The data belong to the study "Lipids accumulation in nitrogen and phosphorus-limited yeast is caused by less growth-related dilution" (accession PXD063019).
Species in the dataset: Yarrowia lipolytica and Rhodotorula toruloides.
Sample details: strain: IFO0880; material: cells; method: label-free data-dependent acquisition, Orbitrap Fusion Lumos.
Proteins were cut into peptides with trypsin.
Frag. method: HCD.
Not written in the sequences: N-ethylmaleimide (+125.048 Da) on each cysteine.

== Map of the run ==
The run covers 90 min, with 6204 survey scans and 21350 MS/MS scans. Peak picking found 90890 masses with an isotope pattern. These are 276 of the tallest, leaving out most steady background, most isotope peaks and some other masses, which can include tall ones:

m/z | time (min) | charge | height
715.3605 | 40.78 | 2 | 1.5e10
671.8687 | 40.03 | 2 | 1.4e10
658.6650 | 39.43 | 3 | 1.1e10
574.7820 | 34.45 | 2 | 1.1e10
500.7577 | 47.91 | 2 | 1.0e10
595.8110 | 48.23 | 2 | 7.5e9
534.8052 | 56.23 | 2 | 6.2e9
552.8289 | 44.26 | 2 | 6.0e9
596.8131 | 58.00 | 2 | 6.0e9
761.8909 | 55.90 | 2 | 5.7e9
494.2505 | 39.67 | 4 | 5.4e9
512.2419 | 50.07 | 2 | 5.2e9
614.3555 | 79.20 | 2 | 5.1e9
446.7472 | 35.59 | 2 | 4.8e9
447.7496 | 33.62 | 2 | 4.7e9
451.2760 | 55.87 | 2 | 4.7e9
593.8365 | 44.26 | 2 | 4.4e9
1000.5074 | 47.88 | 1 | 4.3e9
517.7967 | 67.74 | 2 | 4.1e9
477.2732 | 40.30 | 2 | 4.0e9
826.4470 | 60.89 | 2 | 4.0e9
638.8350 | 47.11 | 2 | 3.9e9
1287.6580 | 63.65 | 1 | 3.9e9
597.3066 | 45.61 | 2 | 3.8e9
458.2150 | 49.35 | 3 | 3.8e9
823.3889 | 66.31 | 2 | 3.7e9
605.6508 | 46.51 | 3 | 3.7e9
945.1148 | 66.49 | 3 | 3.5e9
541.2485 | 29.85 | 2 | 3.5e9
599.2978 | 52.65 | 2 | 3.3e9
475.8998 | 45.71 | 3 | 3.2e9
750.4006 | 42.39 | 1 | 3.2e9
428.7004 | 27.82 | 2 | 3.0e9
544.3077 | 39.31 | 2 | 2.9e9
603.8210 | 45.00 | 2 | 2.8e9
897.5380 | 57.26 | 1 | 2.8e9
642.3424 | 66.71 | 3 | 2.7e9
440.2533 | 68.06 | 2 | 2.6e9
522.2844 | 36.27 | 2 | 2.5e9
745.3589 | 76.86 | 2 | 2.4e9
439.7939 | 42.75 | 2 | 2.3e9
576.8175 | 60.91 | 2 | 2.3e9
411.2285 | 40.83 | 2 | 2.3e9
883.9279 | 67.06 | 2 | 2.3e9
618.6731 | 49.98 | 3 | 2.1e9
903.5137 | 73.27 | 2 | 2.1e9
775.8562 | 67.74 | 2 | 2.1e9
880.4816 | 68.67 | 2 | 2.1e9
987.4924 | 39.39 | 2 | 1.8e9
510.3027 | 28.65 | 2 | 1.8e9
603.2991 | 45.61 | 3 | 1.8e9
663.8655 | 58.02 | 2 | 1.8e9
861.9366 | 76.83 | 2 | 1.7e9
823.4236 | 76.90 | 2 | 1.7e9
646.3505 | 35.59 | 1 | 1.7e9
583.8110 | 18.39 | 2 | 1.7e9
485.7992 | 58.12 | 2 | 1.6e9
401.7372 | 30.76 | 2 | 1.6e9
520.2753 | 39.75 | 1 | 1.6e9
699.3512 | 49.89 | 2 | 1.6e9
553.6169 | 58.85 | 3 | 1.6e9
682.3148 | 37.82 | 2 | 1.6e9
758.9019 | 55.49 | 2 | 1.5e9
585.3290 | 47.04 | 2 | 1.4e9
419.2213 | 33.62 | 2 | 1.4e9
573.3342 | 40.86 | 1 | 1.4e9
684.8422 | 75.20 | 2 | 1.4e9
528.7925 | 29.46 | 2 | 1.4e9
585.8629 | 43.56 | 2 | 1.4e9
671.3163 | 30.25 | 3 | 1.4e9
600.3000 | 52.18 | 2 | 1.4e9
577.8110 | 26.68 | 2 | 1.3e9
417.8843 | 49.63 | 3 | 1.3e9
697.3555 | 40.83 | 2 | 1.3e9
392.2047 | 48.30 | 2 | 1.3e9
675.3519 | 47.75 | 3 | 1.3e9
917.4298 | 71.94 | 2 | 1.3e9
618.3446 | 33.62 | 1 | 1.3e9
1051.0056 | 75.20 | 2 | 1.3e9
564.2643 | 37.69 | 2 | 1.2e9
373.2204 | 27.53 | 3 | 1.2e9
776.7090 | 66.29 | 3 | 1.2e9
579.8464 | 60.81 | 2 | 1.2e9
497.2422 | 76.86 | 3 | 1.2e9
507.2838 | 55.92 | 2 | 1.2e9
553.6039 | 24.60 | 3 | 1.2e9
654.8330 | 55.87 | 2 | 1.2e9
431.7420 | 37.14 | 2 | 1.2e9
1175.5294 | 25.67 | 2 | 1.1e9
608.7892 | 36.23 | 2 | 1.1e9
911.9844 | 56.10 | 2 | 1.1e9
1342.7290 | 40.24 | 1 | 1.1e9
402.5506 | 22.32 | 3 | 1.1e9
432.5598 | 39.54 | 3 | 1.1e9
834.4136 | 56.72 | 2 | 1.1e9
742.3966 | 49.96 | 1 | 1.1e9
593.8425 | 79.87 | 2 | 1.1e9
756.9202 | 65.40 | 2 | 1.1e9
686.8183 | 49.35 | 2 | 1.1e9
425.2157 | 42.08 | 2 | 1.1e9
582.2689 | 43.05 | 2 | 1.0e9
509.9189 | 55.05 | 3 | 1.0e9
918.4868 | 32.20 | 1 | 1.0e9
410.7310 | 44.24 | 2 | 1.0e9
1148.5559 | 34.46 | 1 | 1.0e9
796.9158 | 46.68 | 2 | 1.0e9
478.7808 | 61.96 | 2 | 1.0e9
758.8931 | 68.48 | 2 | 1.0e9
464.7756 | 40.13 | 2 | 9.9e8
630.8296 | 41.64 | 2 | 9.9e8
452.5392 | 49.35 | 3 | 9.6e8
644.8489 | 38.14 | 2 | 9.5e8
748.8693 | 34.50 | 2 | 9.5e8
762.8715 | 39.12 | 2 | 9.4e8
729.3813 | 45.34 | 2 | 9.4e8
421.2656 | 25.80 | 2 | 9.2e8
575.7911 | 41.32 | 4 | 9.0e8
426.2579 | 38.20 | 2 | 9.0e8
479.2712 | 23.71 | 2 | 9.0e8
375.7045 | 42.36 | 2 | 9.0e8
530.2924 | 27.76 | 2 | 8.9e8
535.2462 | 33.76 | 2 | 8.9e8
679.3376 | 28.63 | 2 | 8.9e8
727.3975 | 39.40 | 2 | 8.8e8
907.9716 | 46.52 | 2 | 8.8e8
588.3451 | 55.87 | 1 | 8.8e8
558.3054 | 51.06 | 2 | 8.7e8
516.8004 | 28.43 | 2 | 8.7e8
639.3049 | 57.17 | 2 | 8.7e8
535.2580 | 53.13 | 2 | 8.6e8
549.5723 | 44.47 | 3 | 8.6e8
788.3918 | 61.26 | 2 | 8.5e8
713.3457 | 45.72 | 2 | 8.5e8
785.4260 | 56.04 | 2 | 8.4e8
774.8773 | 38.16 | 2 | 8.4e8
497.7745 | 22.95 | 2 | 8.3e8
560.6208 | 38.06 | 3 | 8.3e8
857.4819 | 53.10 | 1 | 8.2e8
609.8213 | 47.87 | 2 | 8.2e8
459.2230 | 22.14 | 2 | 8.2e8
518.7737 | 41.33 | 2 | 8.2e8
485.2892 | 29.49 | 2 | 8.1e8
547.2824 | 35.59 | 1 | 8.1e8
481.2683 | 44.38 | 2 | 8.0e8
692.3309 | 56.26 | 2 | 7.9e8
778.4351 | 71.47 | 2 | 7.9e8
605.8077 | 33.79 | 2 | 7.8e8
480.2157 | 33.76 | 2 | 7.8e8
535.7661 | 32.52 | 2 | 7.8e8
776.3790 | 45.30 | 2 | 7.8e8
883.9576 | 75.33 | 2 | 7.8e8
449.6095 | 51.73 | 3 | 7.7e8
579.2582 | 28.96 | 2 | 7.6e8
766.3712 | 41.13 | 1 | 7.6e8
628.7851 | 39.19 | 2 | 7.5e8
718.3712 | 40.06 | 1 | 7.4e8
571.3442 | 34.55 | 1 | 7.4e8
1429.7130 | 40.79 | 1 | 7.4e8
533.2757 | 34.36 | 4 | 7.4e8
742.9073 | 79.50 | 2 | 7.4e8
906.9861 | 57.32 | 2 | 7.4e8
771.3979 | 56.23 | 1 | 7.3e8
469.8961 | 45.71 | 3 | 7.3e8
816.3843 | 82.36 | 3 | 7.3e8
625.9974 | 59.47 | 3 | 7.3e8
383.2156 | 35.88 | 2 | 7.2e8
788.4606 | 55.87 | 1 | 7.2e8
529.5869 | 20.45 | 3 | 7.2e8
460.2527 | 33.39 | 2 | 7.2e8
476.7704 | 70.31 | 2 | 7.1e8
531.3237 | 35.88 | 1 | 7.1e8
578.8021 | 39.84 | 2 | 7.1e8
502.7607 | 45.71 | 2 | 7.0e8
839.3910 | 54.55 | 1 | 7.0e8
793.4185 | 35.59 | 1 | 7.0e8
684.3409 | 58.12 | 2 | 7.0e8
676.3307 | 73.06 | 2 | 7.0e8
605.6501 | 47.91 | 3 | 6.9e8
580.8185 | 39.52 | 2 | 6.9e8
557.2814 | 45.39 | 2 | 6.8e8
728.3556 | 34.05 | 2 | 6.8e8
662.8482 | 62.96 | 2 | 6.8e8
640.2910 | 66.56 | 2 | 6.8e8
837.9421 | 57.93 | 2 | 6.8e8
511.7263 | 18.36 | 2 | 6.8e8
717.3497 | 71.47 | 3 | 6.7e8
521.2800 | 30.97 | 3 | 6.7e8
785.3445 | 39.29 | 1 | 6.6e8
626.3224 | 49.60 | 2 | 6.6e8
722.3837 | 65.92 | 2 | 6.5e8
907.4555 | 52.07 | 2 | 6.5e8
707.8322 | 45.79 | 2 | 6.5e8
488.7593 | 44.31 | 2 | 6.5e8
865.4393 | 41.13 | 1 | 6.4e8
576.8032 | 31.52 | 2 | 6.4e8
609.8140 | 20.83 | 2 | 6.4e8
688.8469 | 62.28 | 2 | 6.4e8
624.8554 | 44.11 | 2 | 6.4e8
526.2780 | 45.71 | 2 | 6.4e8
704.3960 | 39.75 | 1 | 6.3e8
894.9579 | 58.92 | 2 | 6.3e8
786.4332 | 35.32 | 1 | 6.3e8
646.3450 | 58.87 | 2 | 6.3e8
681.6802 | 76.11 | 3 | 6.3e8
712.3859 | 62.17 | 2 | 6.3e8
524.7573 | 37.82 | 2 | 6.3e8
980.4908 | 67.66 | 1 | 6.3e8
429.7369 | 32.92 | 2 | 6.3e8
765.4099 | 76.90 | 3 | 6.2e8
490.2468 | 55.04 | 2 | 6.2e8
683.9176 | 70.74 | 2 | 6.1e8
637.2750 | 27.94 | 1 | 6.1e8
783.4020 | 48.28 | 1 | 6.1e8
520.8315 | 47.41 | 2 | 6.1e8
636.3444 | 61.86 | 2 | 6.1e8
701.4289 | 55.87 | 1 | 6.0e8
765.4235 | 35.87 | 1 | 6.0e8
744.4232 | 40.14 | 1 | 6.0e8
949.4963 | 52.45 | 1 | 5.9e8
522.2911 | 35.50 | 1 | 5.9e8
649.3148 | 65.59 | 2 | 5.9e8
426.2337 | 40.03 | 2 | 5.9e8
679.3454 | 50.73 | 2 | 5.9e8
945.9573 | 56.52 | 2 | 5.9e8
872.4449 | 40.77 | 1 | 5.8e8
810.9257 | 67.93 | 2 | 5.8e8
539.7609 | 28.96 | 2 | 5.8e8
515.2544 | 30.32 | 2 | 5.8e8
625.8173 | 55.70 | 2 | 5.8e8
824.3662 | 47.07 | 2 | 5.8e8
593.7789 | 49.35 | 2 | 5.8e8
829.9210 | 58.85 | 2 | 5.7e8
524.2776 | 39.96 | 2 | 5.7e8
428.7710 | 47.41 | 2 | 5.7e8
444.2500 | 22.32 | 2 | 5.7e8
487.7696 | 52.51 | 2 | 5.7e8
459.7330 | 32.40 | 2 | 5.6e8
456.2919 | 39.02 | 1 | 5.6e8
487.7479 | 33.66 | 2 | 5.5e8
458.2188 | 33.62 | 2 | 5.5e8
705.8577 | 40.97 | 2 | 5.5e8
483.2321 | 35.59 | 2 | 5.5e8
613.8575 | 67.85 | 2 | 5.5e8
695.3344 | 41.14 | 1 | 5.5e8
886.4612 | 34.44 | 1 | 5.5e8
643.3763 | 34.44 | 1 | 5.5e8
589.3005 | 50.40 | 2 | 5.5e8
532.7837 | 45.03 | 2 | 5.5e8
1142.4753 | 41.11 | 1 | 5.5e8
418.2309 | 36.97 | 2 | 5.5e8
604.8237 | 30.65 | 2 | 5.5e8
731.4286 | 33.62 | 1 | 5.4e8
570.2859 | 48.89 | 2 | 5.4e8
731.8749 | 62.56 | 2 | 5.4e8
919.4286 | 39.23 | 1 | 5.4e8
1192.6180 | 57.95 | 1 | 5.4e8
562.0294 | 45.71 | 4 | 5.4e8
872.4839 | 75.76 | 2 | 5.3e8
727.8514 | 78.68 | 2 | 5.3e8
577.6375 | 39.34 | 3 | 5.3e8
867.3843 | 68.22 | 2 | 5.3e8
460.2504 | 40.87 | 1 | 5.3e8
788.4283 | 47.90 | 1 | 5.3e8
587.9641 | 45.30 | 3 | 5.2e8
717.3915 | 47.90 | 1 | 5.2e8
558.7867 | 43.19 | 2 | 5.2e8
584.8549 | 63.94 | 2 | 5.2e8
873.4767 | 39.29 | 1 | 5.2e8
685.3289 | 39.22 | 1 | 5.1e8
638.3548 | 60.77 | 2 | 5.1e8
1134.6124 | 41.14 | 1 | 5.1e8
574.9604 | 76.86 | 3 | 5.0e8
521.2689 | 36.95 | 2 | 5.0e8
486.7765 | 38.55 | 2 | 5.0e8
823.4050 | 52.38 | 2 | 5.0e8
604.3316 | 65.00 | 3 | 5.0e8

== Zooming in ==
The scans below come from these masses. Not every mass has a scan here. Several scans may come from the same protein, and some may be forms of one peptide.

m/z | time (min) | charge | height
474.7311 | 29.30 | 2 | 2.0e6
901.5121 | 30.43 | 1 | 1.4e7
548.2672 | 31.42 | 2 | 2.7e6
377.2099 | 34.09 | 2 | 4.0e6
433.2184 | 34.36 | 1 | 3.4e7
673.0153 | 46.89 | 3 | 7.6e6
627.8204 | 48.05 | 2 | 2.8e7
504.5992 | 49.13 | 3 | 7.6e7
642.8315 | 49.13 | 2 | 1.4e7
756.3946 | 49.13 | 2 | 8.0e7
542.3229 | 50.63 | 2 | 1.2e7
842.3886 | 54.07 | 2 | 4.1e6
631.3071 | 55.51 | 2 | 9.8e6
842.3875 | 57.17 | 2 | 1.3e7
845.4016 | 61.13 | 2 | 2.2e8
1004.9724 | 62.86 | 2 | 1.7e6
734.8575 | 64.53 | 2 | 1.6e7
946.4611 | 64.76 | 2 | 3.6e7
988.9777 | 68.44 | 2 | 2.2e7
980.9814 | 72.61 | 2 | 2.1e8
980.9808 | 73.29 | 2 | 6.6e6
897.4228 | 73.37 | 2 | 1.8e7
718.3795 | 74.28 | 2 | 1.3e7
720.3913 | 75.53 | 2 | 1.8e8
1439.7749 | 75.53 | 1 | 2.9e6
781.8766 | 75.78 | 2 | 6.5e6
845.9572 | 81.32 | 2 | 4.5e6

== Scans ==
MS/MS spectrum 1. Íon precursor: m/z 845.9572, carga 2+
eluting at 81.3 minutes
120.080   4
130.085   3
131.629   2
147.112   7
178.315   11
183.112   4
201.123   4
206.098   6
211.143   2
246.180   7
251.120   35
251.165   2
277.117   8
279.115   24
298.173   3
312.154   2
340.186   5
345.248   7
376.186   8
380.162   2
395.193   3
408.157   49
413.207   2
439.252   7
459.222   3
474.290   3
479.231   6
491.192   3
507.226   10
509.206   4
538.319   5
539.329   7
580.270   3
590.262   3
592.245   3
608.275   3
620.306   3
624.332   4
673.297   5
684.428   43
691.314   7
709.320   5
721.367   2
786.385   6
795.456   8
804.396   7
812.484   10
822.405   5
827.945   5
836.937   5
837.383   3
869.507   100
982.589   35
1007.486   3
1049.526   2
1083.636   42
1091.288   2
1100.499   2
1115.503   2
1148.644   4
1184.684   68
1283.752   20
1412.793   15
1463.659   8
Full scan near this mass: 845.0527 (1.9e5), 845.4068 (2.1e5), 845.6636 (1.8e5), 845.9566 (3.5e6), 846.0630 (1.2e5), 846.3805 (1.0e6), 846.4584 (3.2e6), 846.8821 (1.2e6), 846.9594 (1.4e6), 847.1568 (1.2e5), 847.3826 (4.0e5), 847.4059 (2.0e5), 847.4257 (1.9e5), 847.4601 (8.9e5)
Identified fragments:
- y1, 147.112
- y2, 246.180
- y3, 345.248
- y4, 474.290
- y6, 684.428
- y7, 812.484
- y8, 869.507
- y9, 982.589
- y10, 1083.636
- y11, 1184.684
- y12, 1283.752
- y13, 1412.793
- b2, 279.115
- b3, 408.157
- b4, 507.226
- b5, 608.275
- b6, 709.320
- b7, 822.405
- b9, 1007.486
- y1-NH3, 130.085
- y7-NH3, 795.456
- b5-H2O, 590.262
- b6-H2O, 691.314
- b7-H2O, 804.396
- a2, 251.120
- a3, 380.162
- a4, 479.231
- int. VT-H2O, 183.112
- int. VT, 201.123
- int. PL, 211.143
- int. FE, 277.117
- int. PLE, 340.186
- int. FEV, 376.186
- int. PLEV, 439.252
- int. PLEVV, 538.319
- imm(F), 120.080
Suggested sequence: MFEVTTLGQPLEVVK, almost certain, 99%

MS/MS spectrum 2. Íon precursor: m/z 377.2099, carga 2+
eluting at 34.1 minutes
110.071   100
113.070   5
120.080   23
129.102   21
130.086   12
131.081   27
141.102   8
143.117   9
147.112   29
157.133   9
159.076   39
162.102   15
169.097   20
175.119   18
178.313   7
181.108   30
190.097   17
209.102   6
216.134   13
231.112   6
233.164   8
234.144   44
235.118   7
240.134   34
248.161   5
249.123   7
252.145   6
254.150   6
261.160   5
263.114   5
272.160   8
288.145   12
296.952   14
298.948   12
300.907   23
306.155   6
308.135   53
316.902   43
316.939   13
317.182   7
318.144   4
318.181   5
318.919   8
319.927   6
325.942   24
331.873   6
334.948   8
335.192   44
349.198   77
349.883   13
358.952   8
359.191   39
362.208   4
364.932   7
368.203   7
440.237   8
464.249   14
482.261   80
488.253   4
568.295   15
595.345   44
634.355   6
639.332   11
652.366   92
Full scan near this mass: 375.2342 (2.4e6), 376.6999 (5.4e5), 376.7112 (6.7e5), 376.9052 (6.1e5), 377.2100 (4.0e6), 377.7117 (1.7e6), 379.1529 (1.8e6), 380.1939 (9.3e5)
Identified fragments:
- y1, 147.112
- y2, 234.144
- y3, 335.192
- y4, 482.261
- y5, 595.345
- y6, 652.366
- b2, 159.076
- b3, 272.160
- y1-H2O, 129.102
- y1-NH3, 130.086
- y2-H2O, 216.134
- y3-H2O, 317.182
- y4-H2O, 464.249
- y6-H2O, 634.355
- b3-H2O, 254.150
- a2, 131.081
- precursor-H2O++, 368.203
- int. GLF, 318.181
- int. LFT, 362.208
- imm(F), 120.080
Suggested sequence: TGLFTSK, highly likely, 95%

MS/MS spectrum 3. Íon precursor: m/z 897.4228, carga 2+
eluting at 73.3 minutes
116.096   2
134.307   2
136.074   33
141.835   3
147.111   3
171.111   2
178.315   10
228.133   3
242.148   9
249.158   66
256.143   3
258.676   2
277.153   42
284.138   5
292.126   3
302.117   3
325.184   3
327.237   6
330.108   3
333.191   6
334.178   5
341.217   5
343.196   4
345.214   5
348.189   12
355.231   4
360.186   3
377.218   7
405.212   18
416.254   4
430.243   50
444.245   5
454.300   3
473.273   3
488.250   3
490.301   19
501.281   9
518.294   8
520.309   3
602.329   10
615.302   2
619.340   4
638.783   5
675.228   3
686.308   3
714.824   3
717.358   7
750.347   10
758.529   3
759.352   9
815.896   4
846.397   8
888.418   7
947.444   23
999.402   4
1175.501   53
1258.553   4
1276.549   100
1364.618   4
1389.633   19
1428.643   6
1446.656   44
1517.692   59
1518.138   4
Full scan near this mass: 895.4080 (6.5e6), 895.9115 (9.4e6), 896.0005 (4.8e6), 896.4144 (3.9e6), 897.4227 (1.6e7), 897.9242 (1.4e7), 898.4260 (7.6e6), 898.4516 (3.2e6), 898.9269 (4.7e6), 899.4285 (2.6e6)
Identified fragments:
- y1, 147.111
- y2, 333.191
- y3, 430.243
- y4, 501.281
- y5, 602.329
- y6, 717.358
- y7, 846.397
- y8, 947.444
- y9, 1175.501
- y10, 1276.549
- y10++, 638.783
- y11, 1389.633
- y12, 1446.656
- y13, 1517.692
- y13++, 759.352
- y14++, 815.896
- b2, 277.153
- b3, 348.189
- b4, 405.212
- b5, 518.294
- b6, 619.340
- b12, 1364.618
- y10-H2O, 1258.553
- y11-H2O++, 686.308
- y12-H2O, 1428.643
- y12-H2O++, 714.824
- y13-H2O++, 750.347
- a2, 249.158
- a4, 377.218
- a5, 490.301
- precursor-H2O++, 888.418
- int. GL, 171.111
- int. LAG, 242.148
- int. PW-CO, 256.143
- int. PW, 284.138
- int. TC-CO, 302.117
- int. TC, 330.108
- int. AGLT, 343.196
- int. LAGL, 355.231
- imm(Y), 136.074
Suggested sequence: YLAGLTCTEDTAPWK, almost certain, 99%

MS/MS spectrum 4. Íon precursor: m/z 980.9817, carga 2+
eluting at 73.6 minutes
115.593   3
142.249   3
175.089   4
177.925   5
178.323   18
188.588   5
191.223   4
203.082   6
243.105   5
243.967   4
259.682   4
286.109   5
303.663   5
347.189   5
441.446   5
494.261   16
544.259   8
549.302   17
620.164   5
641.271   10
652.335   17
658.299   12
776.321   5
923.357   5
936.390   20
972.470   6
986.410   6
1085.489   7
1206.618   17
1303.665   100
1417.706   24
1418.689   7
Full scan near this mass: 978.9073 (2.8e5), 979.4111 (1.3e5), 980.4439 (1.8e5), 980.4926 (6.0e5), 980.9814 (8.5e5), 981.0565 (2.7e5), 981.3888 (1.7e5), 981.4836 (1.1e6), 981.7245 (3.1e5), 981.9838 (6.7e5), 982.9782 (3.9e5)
Identified fragments:
- y3, 347.189
- y4, 494.261
- y10, 1206.618
- y11, 1303.665
- y11++, 652.335
- y12, 1417.706
- b2, 203.082
- b6, 544.259
- b7, 658.299
- b7-NH3, 641.271
- a2, 175.089
- precursor-NH3++, 972.470
Suggested sequence: MAVGGQNPPSTWQLFAEK, highly likely, 90%

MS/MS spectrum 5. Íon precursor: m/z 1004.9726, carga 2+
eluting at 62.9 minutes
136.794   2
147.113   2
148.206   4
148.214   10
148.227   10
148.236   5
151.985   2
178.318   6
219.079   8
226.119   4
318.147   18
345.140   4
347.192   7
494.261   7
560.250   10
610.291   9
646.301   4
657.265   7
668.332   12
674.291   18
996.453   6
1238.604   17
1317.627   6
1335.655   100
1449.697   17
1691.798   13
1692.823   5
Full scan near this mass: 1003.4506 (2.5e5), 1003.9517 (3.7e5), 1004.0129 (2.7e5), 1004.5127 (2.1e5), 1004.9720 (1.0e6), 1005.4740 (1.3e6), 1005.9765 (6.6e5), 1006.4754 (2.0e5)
Identified fragments:
- y1, 147.113
- y3, 347.192
- y4, 494.261
- y10, 1238.604
- y11, 1335.655
- y11++, 668.332
- y12, 1449.697
- y15, 1691.798
- b2, 219.079
- b3, 318.147
- b6, 560.250
- b7, 674.291
- b7-CH4SO, 610.291
- b7-NH3, 657.265
- a7, 646.301
- precursor-NH3++, 996.453
Suggested sequence: M[+15.9949]AVGGQNPPSTW[+31.9898]QLFAEK, less likely, 35% / something unlisted, more likely than not, 65%

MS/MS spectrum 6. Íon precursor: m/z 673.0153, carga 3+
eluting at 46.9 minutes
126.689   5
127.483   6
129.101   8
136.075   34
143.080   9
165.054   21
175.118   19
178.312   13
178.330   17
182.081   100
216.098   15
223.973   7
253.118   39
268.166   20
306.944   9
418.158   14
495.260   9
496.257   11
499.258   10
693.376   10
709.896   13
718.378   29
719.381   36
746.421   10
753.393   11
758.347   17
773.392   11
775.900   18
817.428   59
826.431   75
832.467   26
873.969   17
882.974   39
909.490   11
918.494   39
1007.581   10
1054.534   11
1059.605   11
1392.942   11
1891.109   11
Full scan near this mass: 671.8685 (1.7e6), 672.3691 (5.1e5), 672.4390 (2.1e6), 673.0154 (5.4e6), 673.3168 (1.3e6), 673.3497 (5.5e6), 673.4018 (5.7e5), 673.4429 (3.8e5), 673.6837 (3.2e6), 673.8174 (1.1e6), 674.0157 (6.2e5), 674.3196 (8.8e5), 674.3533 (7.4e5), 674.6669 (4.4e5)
Identified fragments:
- y1, 182.081
- y2, 253.118
- b3, 216.098
- b5, 418.158
- b8, 758.347
- b11, 1054.534
- b16++, 775.900
- b17++, 826.431
- b18++, 882.974
- b19++, 918.494
- b17-H2O++, 817.428
- b18-H2O++, 873.969
- b19-H2O++, 909.490
- imm(Y), 136.075
Suggested sequence: GASSDPSRPAKPTIANTLAY, highly likely, 90%

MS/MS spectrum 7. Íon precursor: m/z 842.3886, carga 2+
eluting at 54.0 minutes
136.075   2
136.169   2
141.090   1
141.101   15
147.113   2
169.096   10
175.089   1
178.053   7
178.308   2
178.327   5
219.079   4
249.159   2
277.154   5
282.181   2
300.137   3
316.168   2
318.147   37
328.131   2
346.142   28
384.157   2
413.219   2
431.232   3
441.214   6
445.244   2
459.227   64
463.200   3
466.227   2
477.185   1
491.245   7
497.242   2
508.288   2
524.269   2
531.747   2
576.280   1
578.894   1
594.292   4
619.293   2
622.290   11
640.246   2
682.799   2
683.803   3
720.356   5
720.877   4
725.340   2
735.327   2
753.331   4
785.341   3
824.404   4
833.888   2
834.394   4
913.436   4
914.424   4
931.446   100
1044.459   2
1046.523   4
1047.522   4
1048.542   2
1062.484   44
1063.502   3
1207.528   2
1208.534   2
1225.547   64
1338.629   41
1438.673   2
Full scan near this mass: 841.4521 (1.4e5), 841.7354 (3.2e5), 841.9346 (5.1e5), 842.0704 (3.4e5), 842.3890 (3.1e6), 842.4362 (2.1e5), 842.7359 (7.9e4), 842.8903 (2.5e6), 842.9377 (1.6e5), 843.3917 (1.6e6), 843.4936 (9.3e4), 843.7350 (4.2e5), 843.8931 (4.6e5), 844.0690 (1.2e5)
Identified fragments:
- y1, 147.113
- y4, 491.245
- y5, 619.293
- y6, 720.356
- y7, 834.394
- y8, 931.446
- y8++, 466.227
- b2, 328.131
- b3, 441.214
- y8-H2O, 913.436
- y8-NH3, 914.424
- a2, 300.137
- a3, 413.219
- imm(Y), 136.075
Suggested sequence: CVIYM[+15.9949]PNTQSQEK picked at isotope +2, highly likely, 90%

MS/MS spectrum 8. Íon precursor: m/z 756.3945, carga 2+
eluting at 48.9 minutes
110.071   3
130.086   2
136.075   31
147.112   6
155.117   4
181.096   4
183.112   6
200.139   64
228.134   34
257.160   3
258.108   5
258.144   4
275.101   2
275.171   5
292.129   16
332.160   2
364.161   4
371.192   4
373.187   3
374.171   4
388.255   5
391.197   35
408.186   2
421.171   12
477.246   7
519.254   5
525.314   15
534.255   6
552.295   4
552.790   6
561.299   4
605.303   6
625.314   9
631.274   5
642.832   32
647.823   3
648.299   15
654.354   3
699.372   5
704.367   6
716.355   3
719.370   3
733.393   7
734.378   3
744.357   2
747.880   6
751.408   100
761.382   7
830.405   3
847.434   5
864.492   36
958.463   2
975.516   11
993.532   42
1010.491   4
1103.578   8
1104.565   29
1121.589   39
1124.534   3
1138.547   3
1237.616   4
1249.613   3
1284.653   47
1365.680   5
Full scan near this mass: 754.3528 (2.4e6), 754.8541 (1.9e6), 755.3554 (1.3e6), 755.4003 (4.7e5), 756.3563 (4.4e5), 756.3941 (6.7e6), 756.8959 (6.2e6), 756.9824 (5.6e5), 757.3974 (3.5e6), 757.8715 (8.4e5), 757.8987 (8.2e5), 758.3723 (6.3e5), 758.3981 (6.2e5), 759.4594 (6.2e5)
Identified fragments:
- y1, 147.112
- y2, 275.171
- y3, 388.255
- y4, 525.314
- y5, 654.354
- y6, 751.408
- y7, 864.492
- y8, 993.532
- y9, 1121.589
- y9++, 561.299
- y10, 1284.653
- y10++, 642.832
- y11++, 699.372
- b2, 228.134
- b3, 391.197
- b4, 519.254
- b5, 648.299
- b6, 761.382
- b9, 1124.534
- b10, 1237.616
- b11, 1365.680
- y1-NH3, 130.086
- y2-H2O, 257.160
- y2-NH3, 258.144
- y6-H2O, 733.393
- y6-NH3, 734.378
- y8-H2O, 975.516
- y9-H2O, 1103.578
- y9-NH3, 1104.565
- y9-H2O++, 552.295
- y9-NH3++, 552.790
- b3-H2O, 373.187
- b3-NH3, 374.171
- b5-NH3, 631.274
- b6-NH3, 744.357
- a2, 200.139
- precursor-NH3++, 747.880
- int. QE, 258.108
- int. YQ, 292.129
- int. PEH, 364.161
- int. QEL, 371.192
- int. YQE, 421.171
- int. LPEH, 477.246
- int. LYQE, 534.255
- int. PEHLQ, 605.303
- imm(H), 110.071
- imm(Y), 136.075
Suggested sequence: NLYQELPEHLQK, almost certain, 99%

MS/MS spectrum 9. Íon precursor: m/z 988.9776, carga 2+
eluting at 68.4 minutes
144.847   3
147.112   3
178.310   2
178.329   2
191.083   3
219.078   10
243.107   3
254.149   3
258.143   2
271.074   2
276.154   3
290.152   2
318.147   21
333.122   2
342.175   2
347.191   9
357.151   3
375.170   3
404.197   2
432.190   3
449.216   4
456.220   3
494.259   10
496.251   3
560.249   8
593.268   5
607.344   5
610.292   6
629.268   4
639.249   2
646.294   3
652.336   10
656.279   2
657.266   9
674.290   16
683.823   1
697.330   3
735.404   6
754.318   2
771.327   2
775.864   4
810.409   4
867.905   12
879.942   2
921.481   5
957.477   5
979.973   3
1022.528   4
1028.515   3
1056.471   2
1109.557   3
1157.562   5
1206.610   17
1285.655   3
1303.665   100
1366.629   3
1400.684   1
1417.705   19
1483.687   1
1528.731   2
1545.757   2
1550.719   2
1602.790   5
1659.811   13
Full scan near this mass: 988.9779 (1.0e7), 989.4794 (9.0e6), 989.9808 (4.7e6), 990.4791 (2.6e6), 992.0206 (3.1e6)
Compared with scan 4, the neutral mass is about 15.99 Da heavier. The peaks in common include that scan's y3, y4, y10, y11, y11++ and y12. Shifted by that mass: that scan's b2 to 219.078, b6 to 560.249, b7 to 674.290.
Identified fragments:
- y1, 147.112
- y2, 276.154
- y3, 347.191
- y4, 494.259
- y5, 607.344
- y6, 735.404
- y7, 921.481
- y8, 1022.528
- y9, 1109.557
- y10, 1206.610
- y11, 1303.665
- y11++, 652.336
- y12, 1417.705
- y13, 1545.757
- y14, 1602.790
- y15, 1659.811
- y16++, 879.942
- b2, 219.078
- b3, 318.147
- b4, 375.170
- b5, 432.190
- b6, 560.249
- b7, 674.290
- b11, 1056.471
- b14, 1483.687
- y2-H2O, 258.143
- y11-H2O, 1285.655
- y12-NH3, 1400.684
- y13-NH3, 1528.731
- b3-CH4SO, 254.149
- b6-CH4SO, 496.251
- b7-CH4SO, 610.292
- b7-H2O, 656.279
- b7-NH3, 657.266
- b8-NH3, 754.318
- a2, 191.083
- a3, 290.152
- a5, 404.197
- a7, 646.294
- precursor-H2O++, 979.973
- int. QN, 243.107
- int. VGGQ, 342.175
- int. GGQN, 357.151
- int. PPSTWQ, 697.330
Suggested sequence: M[+15.9949]AVGGQNPPSTWQLFAEK, almost certain, 99%

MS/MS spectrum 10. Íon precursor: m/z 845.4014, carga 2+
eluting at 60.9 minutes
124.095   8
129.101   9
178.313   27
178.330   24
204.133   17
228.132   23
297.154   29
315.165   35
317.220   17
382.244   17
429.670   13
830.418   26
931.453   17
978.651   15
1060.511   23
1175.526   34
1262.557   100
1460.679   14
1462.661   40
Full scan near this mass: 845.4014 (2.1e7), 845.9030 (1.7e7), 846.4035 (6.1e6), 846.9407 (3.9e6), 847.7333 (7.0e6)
Identified fragments:
- y2, 204.133
- y3, 317.220
- y7, 830.418
- y8, 931.453
- y9, 1060.511
- y10, 1175.526
- y11, 1262.557
- y13, 1462.661
- b2, 228.132
- b3, 315.165
- y1-H2O, 129.101
- b3-H2O, 297.154
Suggested sequence: INSLSDETGCEVLGK, almost certain, 99%

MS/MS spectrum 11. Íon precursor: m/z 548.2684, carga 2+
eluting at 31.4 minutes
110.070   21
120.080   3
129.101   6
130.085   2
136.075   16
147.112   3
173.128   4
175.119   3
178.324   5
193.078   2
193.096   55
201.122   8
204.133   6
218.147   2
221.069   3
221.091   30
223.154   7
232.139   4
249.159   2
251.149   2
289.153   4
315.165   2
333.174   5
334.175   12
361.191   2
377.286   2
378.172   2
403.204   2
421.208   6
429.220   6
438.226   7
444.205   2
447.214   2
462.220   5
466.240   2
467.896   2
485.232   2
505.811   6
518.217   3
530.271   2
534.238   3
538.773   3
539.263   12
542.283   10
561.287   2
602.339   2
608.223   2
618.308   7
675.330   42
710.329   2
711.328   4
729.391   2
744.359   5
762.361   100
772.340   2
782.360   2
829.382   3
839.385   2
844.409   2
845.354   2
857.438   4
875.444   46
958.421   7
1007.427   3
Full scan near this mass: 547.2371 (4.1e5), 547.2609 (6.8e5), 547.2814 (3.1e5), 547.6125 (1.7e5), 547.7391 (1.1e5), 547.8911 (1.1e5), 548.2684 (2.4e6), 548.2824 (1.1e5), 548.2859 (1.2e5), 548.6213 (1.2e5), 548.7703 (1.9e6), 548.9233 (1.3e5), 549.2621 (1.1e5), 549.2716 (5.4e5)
Identified fragments:
- y1, 147.112
- y2, 204.133
- y3, 333.174
- y4, 462.220
- y5, 561.287
- y6, 618.308
- y7, 675.330
- y8, 762.361
- y9, 875.444
- y9++, 438.226
- b2, 221.091
- b3, 334.175
- b4, 421.208
- y1-H2O, 129.101
- y1-NH3, 130.085
- y3-H2O, 315.165
- y4-H2O, 444.205
- y8-H2O, 744.359
- y9-H2O, 857.438
- y9-H2O++, 429.220
- a2, 193.096
- precursor-H2O++, 539.263
- int. LS-CO, 173.128
- int. LS, 201.122
- imm(Y), 136.075
Suggested sequence: GYLSGGVEEGK, almost certain, 99%

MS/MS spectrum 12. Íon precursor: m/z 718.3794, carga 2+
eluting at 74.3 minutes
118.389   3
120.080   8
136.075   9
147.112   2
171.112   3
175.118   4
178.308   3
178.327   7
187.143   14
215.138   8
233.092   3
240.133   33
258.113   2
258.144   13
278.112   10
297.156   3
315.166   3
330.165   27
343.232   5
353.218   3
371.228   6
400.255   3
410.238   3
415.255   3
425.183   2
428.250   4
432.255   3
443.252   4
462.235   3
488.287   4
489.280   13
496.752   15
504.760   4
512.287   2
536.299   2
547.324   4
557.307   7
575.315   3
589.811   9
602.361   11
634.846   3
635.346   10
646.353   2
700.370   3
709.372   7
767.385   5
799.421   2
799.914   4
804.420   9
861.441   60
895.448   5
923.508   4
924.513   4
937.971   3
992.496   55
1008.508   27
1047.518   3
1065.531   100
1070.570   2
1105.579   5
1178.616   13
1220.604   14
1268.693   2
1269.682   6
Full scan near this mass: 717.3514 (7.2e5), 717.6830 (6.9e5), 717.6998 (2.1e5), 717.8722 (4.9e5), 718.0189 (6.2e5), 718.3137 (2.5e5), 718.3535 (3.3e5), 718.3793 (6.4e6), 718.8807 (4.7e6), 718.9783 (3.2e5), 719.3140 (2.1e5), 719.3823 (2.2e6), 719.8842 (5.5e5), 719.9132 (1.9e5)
Identified fragments:
- y1, 175.118
- y4, 432.255
- y5, 489.280
- y6, 602.361
- y8, 804.420
- y9, 861.441
- y10, 1008.508
- y10++, 504.760
- y11, 1065.531
- y12, 1178.616
- y12++, 589.811
- y13++, 646.353
- b3, 258.144
- b4, 371.228
- b5, 428.250
- b6, 575.315
- y11-H2O, 1047.518
- b3-H2O, 240.133
- b4-H2O, 353.218
- b5-H2O, 410.238
- b6-H2O, 557.307
- a4, 343.232
- a5, 400.255
- a6, 547.324
- precursor-H2O++, 709.372
- int. LG, 171.112
- int. IGGS, 315.166
- imm(F), 120.080
Suggested sequence: GSLLGFGSDIGGSIR, almost certain, 99%

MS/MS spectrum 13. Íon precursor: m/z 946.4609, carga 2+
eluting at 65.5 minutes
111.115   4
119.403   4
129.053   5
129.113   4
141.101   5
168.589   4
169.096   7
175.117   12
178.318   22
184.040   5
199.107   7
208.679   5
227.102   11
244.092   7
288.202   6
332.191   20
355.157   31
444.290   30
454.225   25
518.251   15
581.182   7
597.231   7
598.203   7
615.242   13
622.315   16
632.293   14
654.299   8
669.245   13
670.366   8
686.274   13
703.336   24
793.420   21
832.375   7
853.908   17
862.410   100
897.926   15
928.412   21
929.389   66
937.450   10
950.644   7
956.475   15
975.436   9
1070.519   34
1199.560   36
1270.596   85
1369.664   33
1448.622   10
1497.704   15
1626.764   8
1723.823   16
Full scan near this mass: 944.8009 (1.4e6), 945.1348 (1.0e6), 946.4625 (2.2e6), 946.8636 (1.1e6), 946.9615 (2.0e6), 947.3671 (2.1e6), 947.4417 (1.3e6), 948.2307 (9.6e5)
Identified fragments:
- y1, 175.117
- y2, 288.202
- y4, 444.290
- y7, 793.420
- y8, 956.475
- y9, 1070.519
- y10, 1199.560
- y11, 1270.596
- y12, 1369.664
- y14, 1626.764
- y15, 1723.823
- y15++, 862.410
- y16++, 897.926
- b2, 169.096
- b6, 622.315
- b13, 1448.622
- a2, 141.101
- precursor-H2O++, 937.450
- int. PE-CO, 199.107
- int. PE, 227.102
- int. EN, 244.092
- int. PEQ, 355.157
- int. PEQV, 454.225
- imm(R), 129.113
Suggested sequence: PAPEQVAENYSFDGVIR, almost certain, 99%

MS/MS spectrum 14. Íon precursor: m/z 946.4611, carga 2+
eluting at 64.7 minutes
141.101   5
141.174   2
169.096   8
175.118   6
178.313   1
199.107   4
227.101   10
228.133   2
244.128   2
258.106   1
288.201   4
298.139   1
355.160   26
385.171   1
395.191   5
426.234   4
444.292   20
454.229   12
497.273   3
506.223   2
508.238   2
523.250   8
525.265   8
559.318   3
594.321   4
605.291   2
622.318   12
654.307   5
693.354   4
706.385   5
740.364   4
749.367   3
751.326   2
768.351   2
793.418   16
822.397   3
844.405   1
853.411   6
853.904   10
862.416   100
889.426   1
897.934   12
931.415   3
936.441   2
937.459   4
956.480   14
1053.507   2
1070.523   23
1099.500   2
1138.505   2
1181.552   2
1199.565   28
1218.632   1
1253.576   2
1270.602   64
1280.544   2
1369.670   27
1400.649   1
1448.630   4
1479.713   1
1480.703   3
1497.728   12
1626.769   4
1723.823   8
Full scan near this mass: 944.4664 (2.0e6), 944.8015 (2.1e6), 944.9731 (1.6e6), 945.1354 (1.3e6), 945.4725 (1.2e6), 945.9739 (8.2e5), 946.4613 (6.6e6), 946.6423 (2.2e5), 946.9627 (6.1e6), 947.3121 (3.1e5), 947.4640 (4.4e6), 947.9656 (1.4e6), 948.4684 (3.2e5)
The same precursor as scan 13. The peaks in common include that scan's y9, y10, y11, y12, y14, y15, y15++ and y16++.
Identified fragments:
- y1, 175.118
- y2, 288.201
- y4, 444.292
- y5, 559.318
- y6, 706.385
- y7, 793.418
- y8, 956.480
- y9, 1070.523
- y10, 1199.565
- y11, 1270.602
- y12, 1369.670
- y13, 1497.728
- y13++, 749.367
- y14, 1626.769
- y15, 1723.823
- y15++, 862.416
- y16++, 897.934
- b2, 169.096
- b4, 395.191
- b5, 523.250
- b6, 622.318
- b7, 693.354
- b8, 822.397
- b9, 936.441
- b10, 1099.500
- b13, 1448.630
- y10-H2O, 1181.552
- y11-NH3, 1253.576
- y13-H2O, 1479.713
- y13-NH3, 1480.703
- y13-H2O++, 740.364
- y15-H2O++, 853.411
- y15-NH3++, 853.904
- y16-NH3++, 889.426
- b5-NH3, 506.223
- b6-NH3, 605.291
- a2, 141.101
- a6, 594.321
- precursor-H2O++, 937.459
- int. PE-CO, 199.107
- int. PE, 227.101
- int. QV, 228.133
- int. EQ, 258.106
- int. APE, 298.139
- int. PEQ, 355.160
- int. PEQV, 454.229
- int. PEQVA, 525.265
- int. PEQVAE, 654.307
Suggested sequence: PAPEQVAENYSFDGVIR, almost certain, 99%

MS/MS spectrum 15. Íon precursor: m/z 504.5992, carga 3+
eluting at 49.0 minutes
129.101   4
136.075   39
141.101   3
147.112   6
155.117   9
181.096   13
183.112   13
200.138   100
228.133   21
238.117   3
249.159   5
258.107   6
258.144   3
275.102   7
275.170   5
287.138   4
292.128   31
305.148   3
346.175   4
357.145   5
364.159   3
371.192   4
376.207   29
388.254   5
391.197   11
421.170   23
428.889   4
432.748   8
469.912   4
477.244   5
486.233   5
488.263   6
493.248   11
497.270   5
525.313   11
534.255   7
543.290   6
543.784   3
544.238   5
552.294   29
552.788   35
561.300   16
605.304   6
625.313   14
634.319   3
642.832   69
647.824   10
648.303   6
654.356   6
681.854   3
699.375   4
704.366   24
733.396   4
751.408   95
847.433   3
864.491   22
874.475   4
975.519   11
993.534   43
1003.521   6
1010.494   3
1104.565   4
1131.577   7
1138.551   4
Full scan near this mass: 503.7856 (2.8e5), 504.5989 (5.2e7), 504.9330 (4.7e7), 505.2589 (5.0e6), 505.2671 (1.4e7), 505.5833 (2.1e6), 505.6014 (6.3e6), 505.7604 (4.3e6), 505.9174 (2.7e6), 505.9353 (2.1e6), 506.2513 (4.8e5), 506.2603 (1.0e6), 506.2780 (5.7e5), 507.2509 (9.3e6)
The same neutral mass as scan 8, in a different charge state and at about the same time. Shared peaks include that scan's y4, y5, y6, y7, y8, y9++, y10++ and y11++.
Identified fragments:
- y1, 147.112
- y2, 275.170
- y3, 388.254
- y4, 525.313
- y5, 654.356
- y6, 751.408
- y6++, 376.207
- y7, 864.491
- y7++, 432.748
- y8, 993.534
- y8++, 497.270
- y9++, 561.300
- y10++, 642.832
- y10+++, 428.889
- y11++, 699.375
- b2, 228.133
- b3, 391.197
- b5, 648.303
- y1-H2O, 129.101
- y2-NH3, 258.144
- y6-H2O, 733.396
- y8-H2O, 975.519
- y8-H2O++, 488.263
- y9-NH3, 1104.565
- y9-H2O++, 552.294
- y9-NH3++, 552.788
- y10-NH3++, 634.319
- a2, 200.138
- int. QE, 258.107
- int. YQ, 292.128
- int. PEH, 364.159
- int. QEL, 371.192
- int. YQE, 421.170
- int. LPEH, 477.244
- int. LYQE, 534.255
- int. PEHLQ, 605.304
- imm(Y), 136.075
Suggested sequence: NLYQELPEHLQK, almost certain, 99%

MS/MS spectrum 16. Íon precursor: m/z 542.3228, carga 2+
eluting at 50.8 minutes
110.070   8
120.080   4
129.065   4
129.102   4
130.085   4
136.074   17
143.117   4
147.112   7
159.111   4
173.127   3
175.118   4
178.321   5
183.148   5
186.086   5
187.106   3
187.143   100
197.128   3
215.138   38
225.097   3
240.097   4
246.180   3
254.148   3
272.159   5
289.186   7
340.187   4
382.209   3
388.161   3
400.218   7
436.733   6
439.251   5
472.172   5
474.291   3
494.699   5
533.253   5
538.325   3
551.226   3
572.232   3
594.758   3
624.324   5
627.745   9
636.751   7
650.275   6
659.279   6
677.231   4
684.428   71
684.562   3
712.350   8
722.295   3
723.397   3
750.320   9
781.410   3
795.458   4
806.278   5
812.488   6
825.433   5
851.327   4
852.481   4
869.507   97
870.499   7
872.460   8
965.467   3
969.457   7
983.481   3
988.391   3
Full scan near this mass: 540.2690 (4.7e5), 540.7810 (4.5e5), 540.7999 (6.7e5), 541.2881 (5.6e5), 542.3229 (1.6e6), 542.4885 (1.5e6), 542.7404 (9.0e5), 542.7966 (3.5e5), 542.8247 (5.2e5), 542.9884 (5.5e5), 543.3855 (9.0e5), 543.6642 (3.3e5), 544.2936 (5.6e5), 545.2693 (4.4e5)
Compared with scan 1, this peptide measures about 607.27 Da lighter. Shared peaks include that scan's y1, y2, y4, y6, y7 and y8. Shifted by that mass: that scan's b7 to 215.138 (b2 here), b9 to 400.218 (b4 here).
Identified fragments:
- y1, 147.112
- y2, 246.180
- y4, 474.291
- y6, 684.428
- y7, 812.488
- y8, 869.507
- b2, 215.138
- b3, 272.159
- b4, 400.218
- y1-H2O, 129.102
- y1-NH3, 130.085
- y7-NH3, 795.458
- y8-NH3, 852.481
- b2-H2O, 197.128
- b3-H2O, 254.148
- b4-H2O, 382.209
- a2, 187.143
- int. GQ, 186.086
- int. PLE, 340.187
- int. PLEV, 439.251
- int. PLEVV, 538.325
Suggested sequence: TLGQPLEVVK, almost certain, 99%

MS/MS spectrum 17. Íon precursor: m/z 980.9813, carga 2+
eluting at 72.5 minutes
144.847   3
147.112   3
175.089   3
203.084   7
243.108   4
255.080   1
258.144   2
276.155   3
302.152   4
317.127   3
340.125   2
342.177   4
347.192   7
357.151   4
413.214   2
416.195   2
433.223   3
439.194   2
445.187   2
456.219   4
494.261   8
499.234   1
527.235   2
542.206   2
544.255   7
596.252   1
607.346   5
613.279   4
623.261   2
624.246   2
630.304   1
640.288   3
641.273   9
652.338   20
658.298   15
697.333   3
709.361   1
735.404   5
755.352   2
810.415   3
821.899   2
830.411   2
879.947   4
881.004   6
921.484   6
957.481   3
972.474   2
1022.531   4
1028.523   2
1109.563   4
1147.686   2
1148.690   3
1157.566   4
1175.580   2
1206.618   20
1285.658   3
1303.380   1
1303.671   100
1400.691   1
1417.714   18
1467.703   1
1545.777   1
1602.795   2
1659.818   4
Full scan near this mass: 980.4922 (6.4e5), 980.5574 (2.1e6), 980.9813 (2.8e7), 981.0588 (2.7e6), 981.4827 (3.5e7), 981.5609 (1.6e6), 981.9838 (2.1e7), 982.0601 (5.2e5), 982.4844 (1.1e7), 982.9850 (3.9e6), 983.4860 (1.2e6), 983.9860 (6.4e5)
Same precursor as scan 4. Recurring here: scan 4's b6, b7, y3, y4, y10, y11, y11++ and y12.
Identified fragments:
- y1, 147.112
- y2, 276.155
- y3, 347.192
- y4, 494.261
- y5, 607.346
- y6, 735.404
- y7, 921.484
- y8, 1022.531
- y9, 1109.563
- y10, 1206.618
- y11, 1303.671
- y11++, 652.338
- y12, 1417.714
- y12++, 709.361
- y13, 1545.777
- y14, 1602.795
- y15, 1659.818
- y15++, 830.411
- y16++, 879.947
- b2, 203.084
- b3, 302.152
- b5, 416.195
- b6, 544.255
- b7, 658.298
- b8, 755.352
- b14, 1467.703
- y2-H2O, 258.144
- y11-H2O, 1285.658
- y12-NH3, 1400.691
- y15-NH3++, 821.899
- b6-NH3, 527.235
- b7-H2O, 640.288
- b7-NH3, 641.273
- a2, 175.089
- a7, 630.304
- precursor-NH3++, 972.474
- int. QN, 243.108
- int. VGGQ, 342.177
- int. GGQN, 357.151
- int. PPSTWQ, 697.333
Suggested sequence: MAVGGQNPPSTWQLFAEK, almost certain, 99%

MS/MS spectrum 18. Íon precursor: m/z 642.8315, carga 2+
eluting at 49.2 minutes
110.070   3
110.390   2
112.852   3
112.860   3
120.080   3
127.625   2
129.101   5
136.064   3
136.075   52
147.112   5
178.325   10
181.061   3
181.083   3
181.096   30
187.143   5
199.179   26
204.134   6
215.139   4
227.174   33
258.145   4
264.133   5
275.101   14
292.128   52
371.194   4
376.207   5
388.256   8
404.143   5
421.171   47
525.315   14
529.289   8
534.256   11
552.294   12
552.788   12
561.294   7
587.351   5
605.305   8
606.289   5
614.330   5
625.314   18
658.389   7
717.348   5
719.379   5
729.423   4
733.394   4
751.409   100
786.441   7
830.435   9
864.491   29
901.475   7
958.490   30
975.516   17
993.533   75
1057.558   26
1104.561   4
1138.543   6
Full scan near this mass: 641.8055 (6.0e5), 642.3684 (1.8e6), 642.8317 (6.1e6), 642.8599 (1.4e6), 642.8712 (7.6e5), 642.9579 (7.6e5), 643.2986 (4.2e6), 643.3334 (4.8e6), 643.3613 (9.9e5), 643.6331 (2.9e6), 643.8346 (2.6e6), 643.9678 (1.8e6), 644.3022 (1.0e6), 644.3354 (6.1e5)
Relative to scan 8, the neutral mass is about 227.13 Da lighter. The two peak together, so the shorter may have broken off the longer in the ion source. Shared peaks include scan 8's y1, y3, y4, y6, y7, y8 and y9++. Shifted by that mass: that scan's b4 to 292.128 (b2 here), b5 to 421.171 (b3 here), b6 to 534.256 (b4 here), b11 to 1138.543 (b9 here).
Identified fragments:
- y1, 147.112
- y3, 388.256
- y4, 525.315
- y6, 751.409
- y6++, 376.207
- y7, 864.491
- y8, 993.533
- y9++, 561.294
- b2, 292.128
- b3, 421.171
- b4, 534.256
- b9, 1138.543
- y1-H2O, 129.101
- y2-NH3, 258.145
- y6-H2O, 733.394
- y8-H2O, 975.516
- y9-NH3, 1104.561
- y9-H2O++, 552.294
- y9-NH3++, 552.788
- b2-NH3, 275.101
- b3-NH3, 404.143
- a2, 264.133
- int. QEL, 371.194
- int. PEHLQ, 605.305
- imm(H), 110.070
- imm(Y), 136.075
Suggested sequence: YQELPEHLQK, almost certain, 99%

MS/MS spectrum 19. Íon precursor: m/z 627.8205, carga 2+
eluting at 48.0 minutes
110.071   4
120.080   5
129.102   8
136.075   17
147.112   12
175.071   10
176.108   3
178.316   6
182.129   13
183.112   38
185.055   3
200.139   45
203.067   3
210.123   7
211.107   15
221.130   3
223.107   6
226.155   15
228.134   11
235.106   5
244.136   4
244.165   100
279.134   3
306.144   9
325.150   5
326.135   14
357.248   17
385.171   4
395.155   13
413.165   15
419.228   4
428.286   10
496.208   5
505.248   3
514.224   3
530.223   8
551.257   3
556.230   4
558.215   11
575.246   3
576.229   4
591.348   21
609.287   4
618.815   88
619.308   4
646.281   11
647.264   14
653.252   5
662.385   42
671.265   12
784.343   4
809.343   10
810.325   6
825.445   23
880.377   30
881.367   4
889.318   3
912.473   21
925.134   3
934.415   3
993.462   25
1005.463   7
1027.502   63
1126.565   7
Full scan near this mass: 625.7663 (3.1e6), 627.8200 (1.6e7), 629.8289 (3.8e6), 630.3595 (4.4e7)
Identified fragments:
- y1, 147.112
- y2, 244.165
- y3, 357.248
- y4, 428.286
- y5, 591.348
- y6, 662.385
- y7, 825.445
- y8, 912.473
- y9, 1027.502
- y10, 1126.565
- b2, 228.134
- y1-H2O, 129.102
- y2-H2O, 226.155
- y9-H2O++, 505.248
- b2-H2O, 210.123
- b2-NH3, 211.107
- b3-H2O, 325.150
- b3-NH3, 326.135
- b4-NH3, 413.165
- b5-H2O, 575.246
- b5-NH3, 576.229
- b6-H2O, 646.281
- b6-NH3, 647.264
- b7-H2O, 809.343
- b7-NH3, 810.325
- b8-H2O, 880.377
- b8-NH3, 881.367
- b9-H2O, 993.462
- a2, 200.139
- precursor-H2O++, 618.815
- precursor-NH3++, 619.308
- int. DS-CO, 175.071
- int. DS-H2O, 185.055
- int. DS, 203.067
- int. YA, 235.106
- int. AYA, 306.144
- int. AYAL, 419.228
- imm(Y), 136.075
Suggested sequence: QVDSYAYALPK, almost certain, 99%

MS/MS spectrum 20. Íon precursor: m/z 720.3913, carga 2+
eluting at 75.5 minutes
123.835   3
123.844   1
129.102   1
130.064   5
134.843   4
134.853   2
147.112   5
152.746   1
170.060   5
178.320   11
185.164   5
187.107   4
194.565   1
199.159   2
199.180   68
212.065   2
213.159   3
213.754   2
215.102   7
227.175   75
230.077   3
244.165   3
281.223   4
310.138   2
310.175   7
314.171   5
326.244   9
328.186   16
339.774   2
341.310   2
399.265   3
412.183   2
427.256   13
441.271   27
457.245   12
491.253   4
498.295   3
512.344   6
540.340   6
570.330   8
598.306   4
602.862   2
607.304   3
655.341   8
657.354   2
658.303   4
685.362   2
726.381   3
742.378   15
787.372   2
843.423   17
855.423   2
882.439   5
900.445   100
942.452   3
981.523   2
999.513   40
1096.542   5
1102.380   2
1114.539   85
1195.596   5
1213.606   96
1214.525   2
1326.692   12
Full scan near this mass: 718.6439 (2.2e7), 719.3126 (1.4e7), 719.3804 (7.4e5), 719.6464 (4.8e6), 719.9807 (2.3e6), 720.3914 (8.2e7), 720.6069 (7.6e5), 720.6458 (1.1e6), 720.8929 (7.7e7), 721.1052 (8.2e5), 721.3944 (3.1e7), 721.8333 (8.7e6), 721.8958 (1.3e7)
Identified fragments:
- y1, 147.112
- y2, 310.175
- y3, 457.245
- y4, 570.330
- y6, 742.378
- y7, 843.423
- y8, 900.445
- y9, 999.513
- y10, 1114.539
- y11, 1213.606
- y11++, 607.304
- y12, 1326.692
- b2, 227.175
- b3, 326.244
- b4, 441.271
- b5, 540.340
- y1-H2O, 129.102
- y8-H2O, 882.439
- y9-H2O++, 491.253
- y11-H2O, 1195.596
- y11-H2O++, 598.306
- y12-NH3++, 655.341
- a2, 199.180
- a5, 512.344
- int. LV-CO, 185.164
- int. VD-CO, 187.107
- int. LV, 213.159
- int. VD, 215.102
- int. VDV, 314.171
- int. LVD, 328.186
- int. LVDV, 427.256
Suggested sequence: ILVDVGTGDIFYK, almost certain, 99%

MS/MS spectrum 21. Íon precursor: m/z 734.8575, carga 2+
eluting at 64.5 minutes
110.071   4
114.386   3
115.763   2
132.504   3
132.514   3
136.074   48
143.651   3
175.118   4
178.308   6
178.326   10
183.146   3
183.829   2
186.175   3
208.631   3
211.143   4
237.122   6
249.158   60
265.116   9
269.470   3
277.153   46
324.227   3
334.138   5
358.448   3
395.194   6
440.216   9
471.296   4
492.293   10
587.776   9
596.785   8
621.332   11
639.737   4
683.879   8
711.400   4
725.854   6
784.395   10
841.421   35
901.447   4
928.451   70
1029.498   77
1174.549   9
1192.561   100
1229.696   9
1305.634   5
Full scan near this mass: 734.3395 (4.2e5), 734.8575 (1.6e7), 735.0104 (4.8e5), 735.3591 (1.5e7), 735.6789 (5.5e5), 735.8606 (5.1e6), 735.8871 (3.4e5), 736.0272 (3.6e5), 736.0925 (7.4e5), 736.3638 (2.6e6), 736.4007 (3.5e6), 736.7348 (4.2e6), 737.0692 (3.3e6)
Identified fragments:
- y1, 175.118
- y4, 492.293
- y5, 621.332
- y6, 784.395
- y7, 841.421
- y8, 928.451
- y9, 1029.498
- y10, 1192.561
- y10++, 596.785
- y11, 1305.634
- b2, 277.153
- b3, 440.216
- y10-H2O, 1174.549
- y10-H2O++, 587.776
- a2, 249.158
- precursor-H2O++, 725.854
- int. YT-CO, 237.122
- int. YT, 265.116
- int. EGF, 334.138
- imm(Y), 136.074
Suggested sequence: YLYTSGYEGFIR, almost certain, 99%

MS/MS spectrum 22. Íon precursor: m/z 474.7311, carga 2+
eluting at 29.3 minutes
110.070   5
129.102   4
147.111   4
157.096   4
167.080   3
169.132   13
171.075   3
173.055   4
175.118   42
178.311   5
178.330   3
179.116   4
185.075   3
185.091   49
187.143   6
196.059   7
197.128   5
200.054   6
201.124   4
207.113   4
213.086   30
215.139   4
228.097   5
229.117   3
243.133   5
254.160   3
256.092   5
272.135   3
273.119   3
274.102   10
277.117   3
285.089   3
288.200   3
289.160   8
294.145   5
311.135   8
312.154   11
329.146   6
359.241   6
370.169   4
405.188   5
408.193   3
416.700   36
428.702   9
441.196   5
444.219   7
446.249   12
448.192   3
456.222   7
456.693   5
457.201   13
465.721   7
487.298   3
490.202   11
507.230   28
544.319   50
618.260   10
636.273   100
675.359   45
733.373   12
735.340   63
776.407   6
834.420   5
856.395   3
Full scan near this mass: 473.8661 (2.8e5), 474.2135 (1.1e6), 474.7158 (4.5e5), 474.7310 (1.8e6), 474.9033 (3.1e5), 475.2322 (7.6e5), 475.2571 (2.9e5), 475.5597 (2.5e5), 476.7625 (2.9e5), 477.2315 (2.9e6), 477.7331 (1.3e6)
Identified fragments:
- y1, 175.118
- y2, 288.200
- y3, 359.241
- y4, 487.298
- y5, 544.319
- y6, 675.359
- y7, 776.407
- b2, 173.055
- b3, 274.102
- b3-H2O, 256.092
- precursor-H2O++, 465.721
Suggested sequence: GDTMGQALR, almost certain, 99%

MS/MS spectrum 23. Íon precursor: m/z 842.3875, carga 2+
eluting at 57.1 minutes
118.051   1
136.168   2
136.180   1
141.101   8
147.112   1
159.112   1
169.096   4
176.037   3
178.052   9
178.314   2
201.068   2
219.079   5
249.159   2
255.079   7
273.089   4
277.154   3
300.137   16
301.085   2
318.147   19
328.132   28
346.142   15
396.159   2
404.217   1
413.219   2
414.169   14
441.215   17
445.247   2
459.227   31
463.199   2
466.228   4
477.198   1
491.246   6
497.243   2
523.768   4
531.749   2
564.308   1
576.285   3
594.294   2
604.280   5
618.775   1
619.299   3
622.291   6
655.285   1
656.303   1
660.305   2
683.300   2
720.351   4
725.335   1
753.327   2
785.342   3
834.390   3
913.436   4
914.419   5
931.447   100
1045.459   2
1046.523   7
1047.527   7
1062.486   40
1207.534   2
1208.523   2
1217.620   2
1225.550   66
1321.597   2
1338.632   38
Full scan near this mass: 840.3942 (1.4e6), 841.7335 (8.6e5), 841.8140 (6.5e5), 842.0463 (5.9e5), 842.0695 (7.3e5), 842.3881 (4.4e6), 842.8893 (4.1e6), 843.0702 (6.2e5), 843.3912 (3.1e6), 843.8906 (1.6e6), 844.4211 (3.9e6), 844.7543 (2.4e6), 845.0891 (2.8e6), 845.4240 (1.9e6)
Identified fragments:
- y1, 147.112
- y3, 404.217
- y4, 491.246
- y5, 619.299
- y6, 720.351
- y7, 834.390
- y8, 931.447
- y8++, 466.228
- b2, 328.132
- b3, 441.215
- b4, 604.280
- y8-H2O, 913.436
- y8-NH3, 914.419
- b8-H2O, 1045.459
- a1, 201.068
- a2, 300.137
- a3, 413.219
- a4, 576.285
- int. PNTQSQ, 656.303
Suggested sequence: CVIYM[+15.9949]PNTQSQEK picked at isotope +2, highly likely, 90%

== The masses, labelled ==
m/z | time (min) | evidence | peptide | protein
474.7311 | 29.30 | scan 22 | GDTMGQALR | Mitochondrial carrier protein, tricarboxylate carrier (A0A511K838)
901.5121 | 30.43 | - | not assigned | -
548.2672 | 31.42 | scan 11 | GYLSGGVEEGK | S-formylglutathione hydrolase (A0A0K3CIW3)
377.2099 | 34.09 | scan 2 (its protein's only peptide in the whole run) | TGLFTSK | BY PROTMAP: gi|472587048|gb|EMS24547.1| Ysc84 actin-binding domain protein [Rhodosporidium toruloides NP11] gi|647394767|emb|CDR36001.1| RHTO0S01e12002g1_1 [Rhodosporidium toruloides] (A0A0K3C8Z4) (rests on one peptide)
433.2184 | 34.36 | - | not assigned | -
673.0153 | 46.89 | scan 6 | GASSDPSRPAKPTIANTLAY | Mitochondrial carrier protein, tricarboxylate carrier (A0A511K838)
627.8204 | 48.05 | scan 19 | QVDSYAYALPK | amidase (A0A2T0ACU1)
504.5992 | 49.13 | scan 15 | NLYQELPEHLQK | Cysteine synthase 1 (A0A2T0AF42)
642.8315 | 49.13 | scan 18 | YQELPEHLQK | Cysteine synthase 1 (A0A2T0AF42)
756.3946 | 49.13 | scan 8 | NLYQELPEHLQK | Cysteine synthase 1 (A0A2T0AF42)
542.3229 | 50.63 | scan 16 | TLGQPLEVVK | Mitochondrial carrier protein, tricarboxylate carrier (A0A511K838)
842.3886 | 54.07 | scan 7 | CVIYM[+15.9949]PNTQSQEK picked at isotope +2 | Cysteine synthase 1 (A0A2T0AF42)
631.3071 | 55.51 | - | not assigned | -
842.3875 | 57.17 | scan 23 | CVIYM[+15.9949]PNTQSQEK picked at isotope +2 | Cysteine synthase 1 (A0A2T0AF42)
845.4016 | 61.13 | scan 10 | INSLSDETGCEVLGK | Cysteine synthase 1 (A0A2T0AF42)
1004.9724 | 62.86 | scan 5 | M[+15.9949]AVGGQNPPSTW[+31.9898]QLFAEK (only a guess) | Mitochondrial carrier protein, tricarboxylate carrier (A0A511K838), if the peptide is right
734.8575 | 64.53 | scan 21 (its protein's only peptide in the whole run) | YLYTSGYEGFIR | Uncharacterized protein (A0A0K3CDI3) (rests on one peptide)
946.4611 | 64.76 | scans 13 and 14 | PAPEQVAENYSFDGVIR | S-formylglutathione hydrolase (A0A0K3CIW3)
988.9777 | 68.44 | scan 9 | M[+15.9949]AVGGQNPPSTWQLFAEK | Mitochondrial carrier protein, tricarboxylate carrier (A0A511K838)
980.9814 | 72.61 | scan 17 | MAVGGQNPPSTWQLFAEK | Mitochondrial carrier protein, tricarboxylate carrier (A0A511K838)
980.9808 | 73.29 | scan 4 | MAVGGQNPPSTWQLFAEK | Mitochondrial carrier protein, tricarboxylate carrier (A0A511K838)
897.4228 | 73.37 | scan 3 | YLAGLTCTEDTAPWK | S-formylglutathione hydrolase (A0A0K3CIW3)
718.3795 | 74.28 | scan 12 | GSLLGFGSDIGGSIR | amidase (A0A2T0ACU1)
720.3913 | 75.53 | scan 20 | ILVDVGTGDIFYK | S-formylglutathione hydrolase (A0A0K3CIW3)
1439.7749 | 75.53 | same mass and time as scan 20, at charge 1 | ILVDVGTGDIFYK | S-formylglutathione hydrolase (A0A0K3CIW3)
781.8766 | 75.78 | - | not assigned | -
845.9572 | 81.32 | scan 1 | MFEVTTLGQPLEVVK | Mitochondrial carrier protein, tricarboxylate carrier (A0A511K838)

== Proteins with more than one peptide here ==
- Scans 1, 4, 6, 9, 16, 17 and 22: 5 peptides of Mitochondrial carrier protein, tricarboxylate carrier (Rt10032_c01g0519, A0A511K838). These scans cover residues 29-43, 51-59, 143-160 and 248-267 of its 311 residues. Scan 5 may belong here too.
- Scans 3, 11, 13, 14 and 20: 4 peptides of S-formylglutathione hydrolase (FGENESH: predicted gene_10.302, A0A0K3CIW3). These scans cover residues 2-18, 53-67, 200-210 and 228-240 of its 300 residues.
- Scans 7, 8, 10, 15, 18 and 23: 4 peptides of Cysteine synthase 1 (AAT19DRAFT_12031, A0A2T0AF42). These scans cover residues 64-78, 135-147 and 372-383 of its 388 residues.
- Scans 12 and 19: 2 peptides of amidase (AAT19DRAFT_12842, A0A2T0ACU1). These scans cover residues 23-33 and 222-236 of its 556 residues.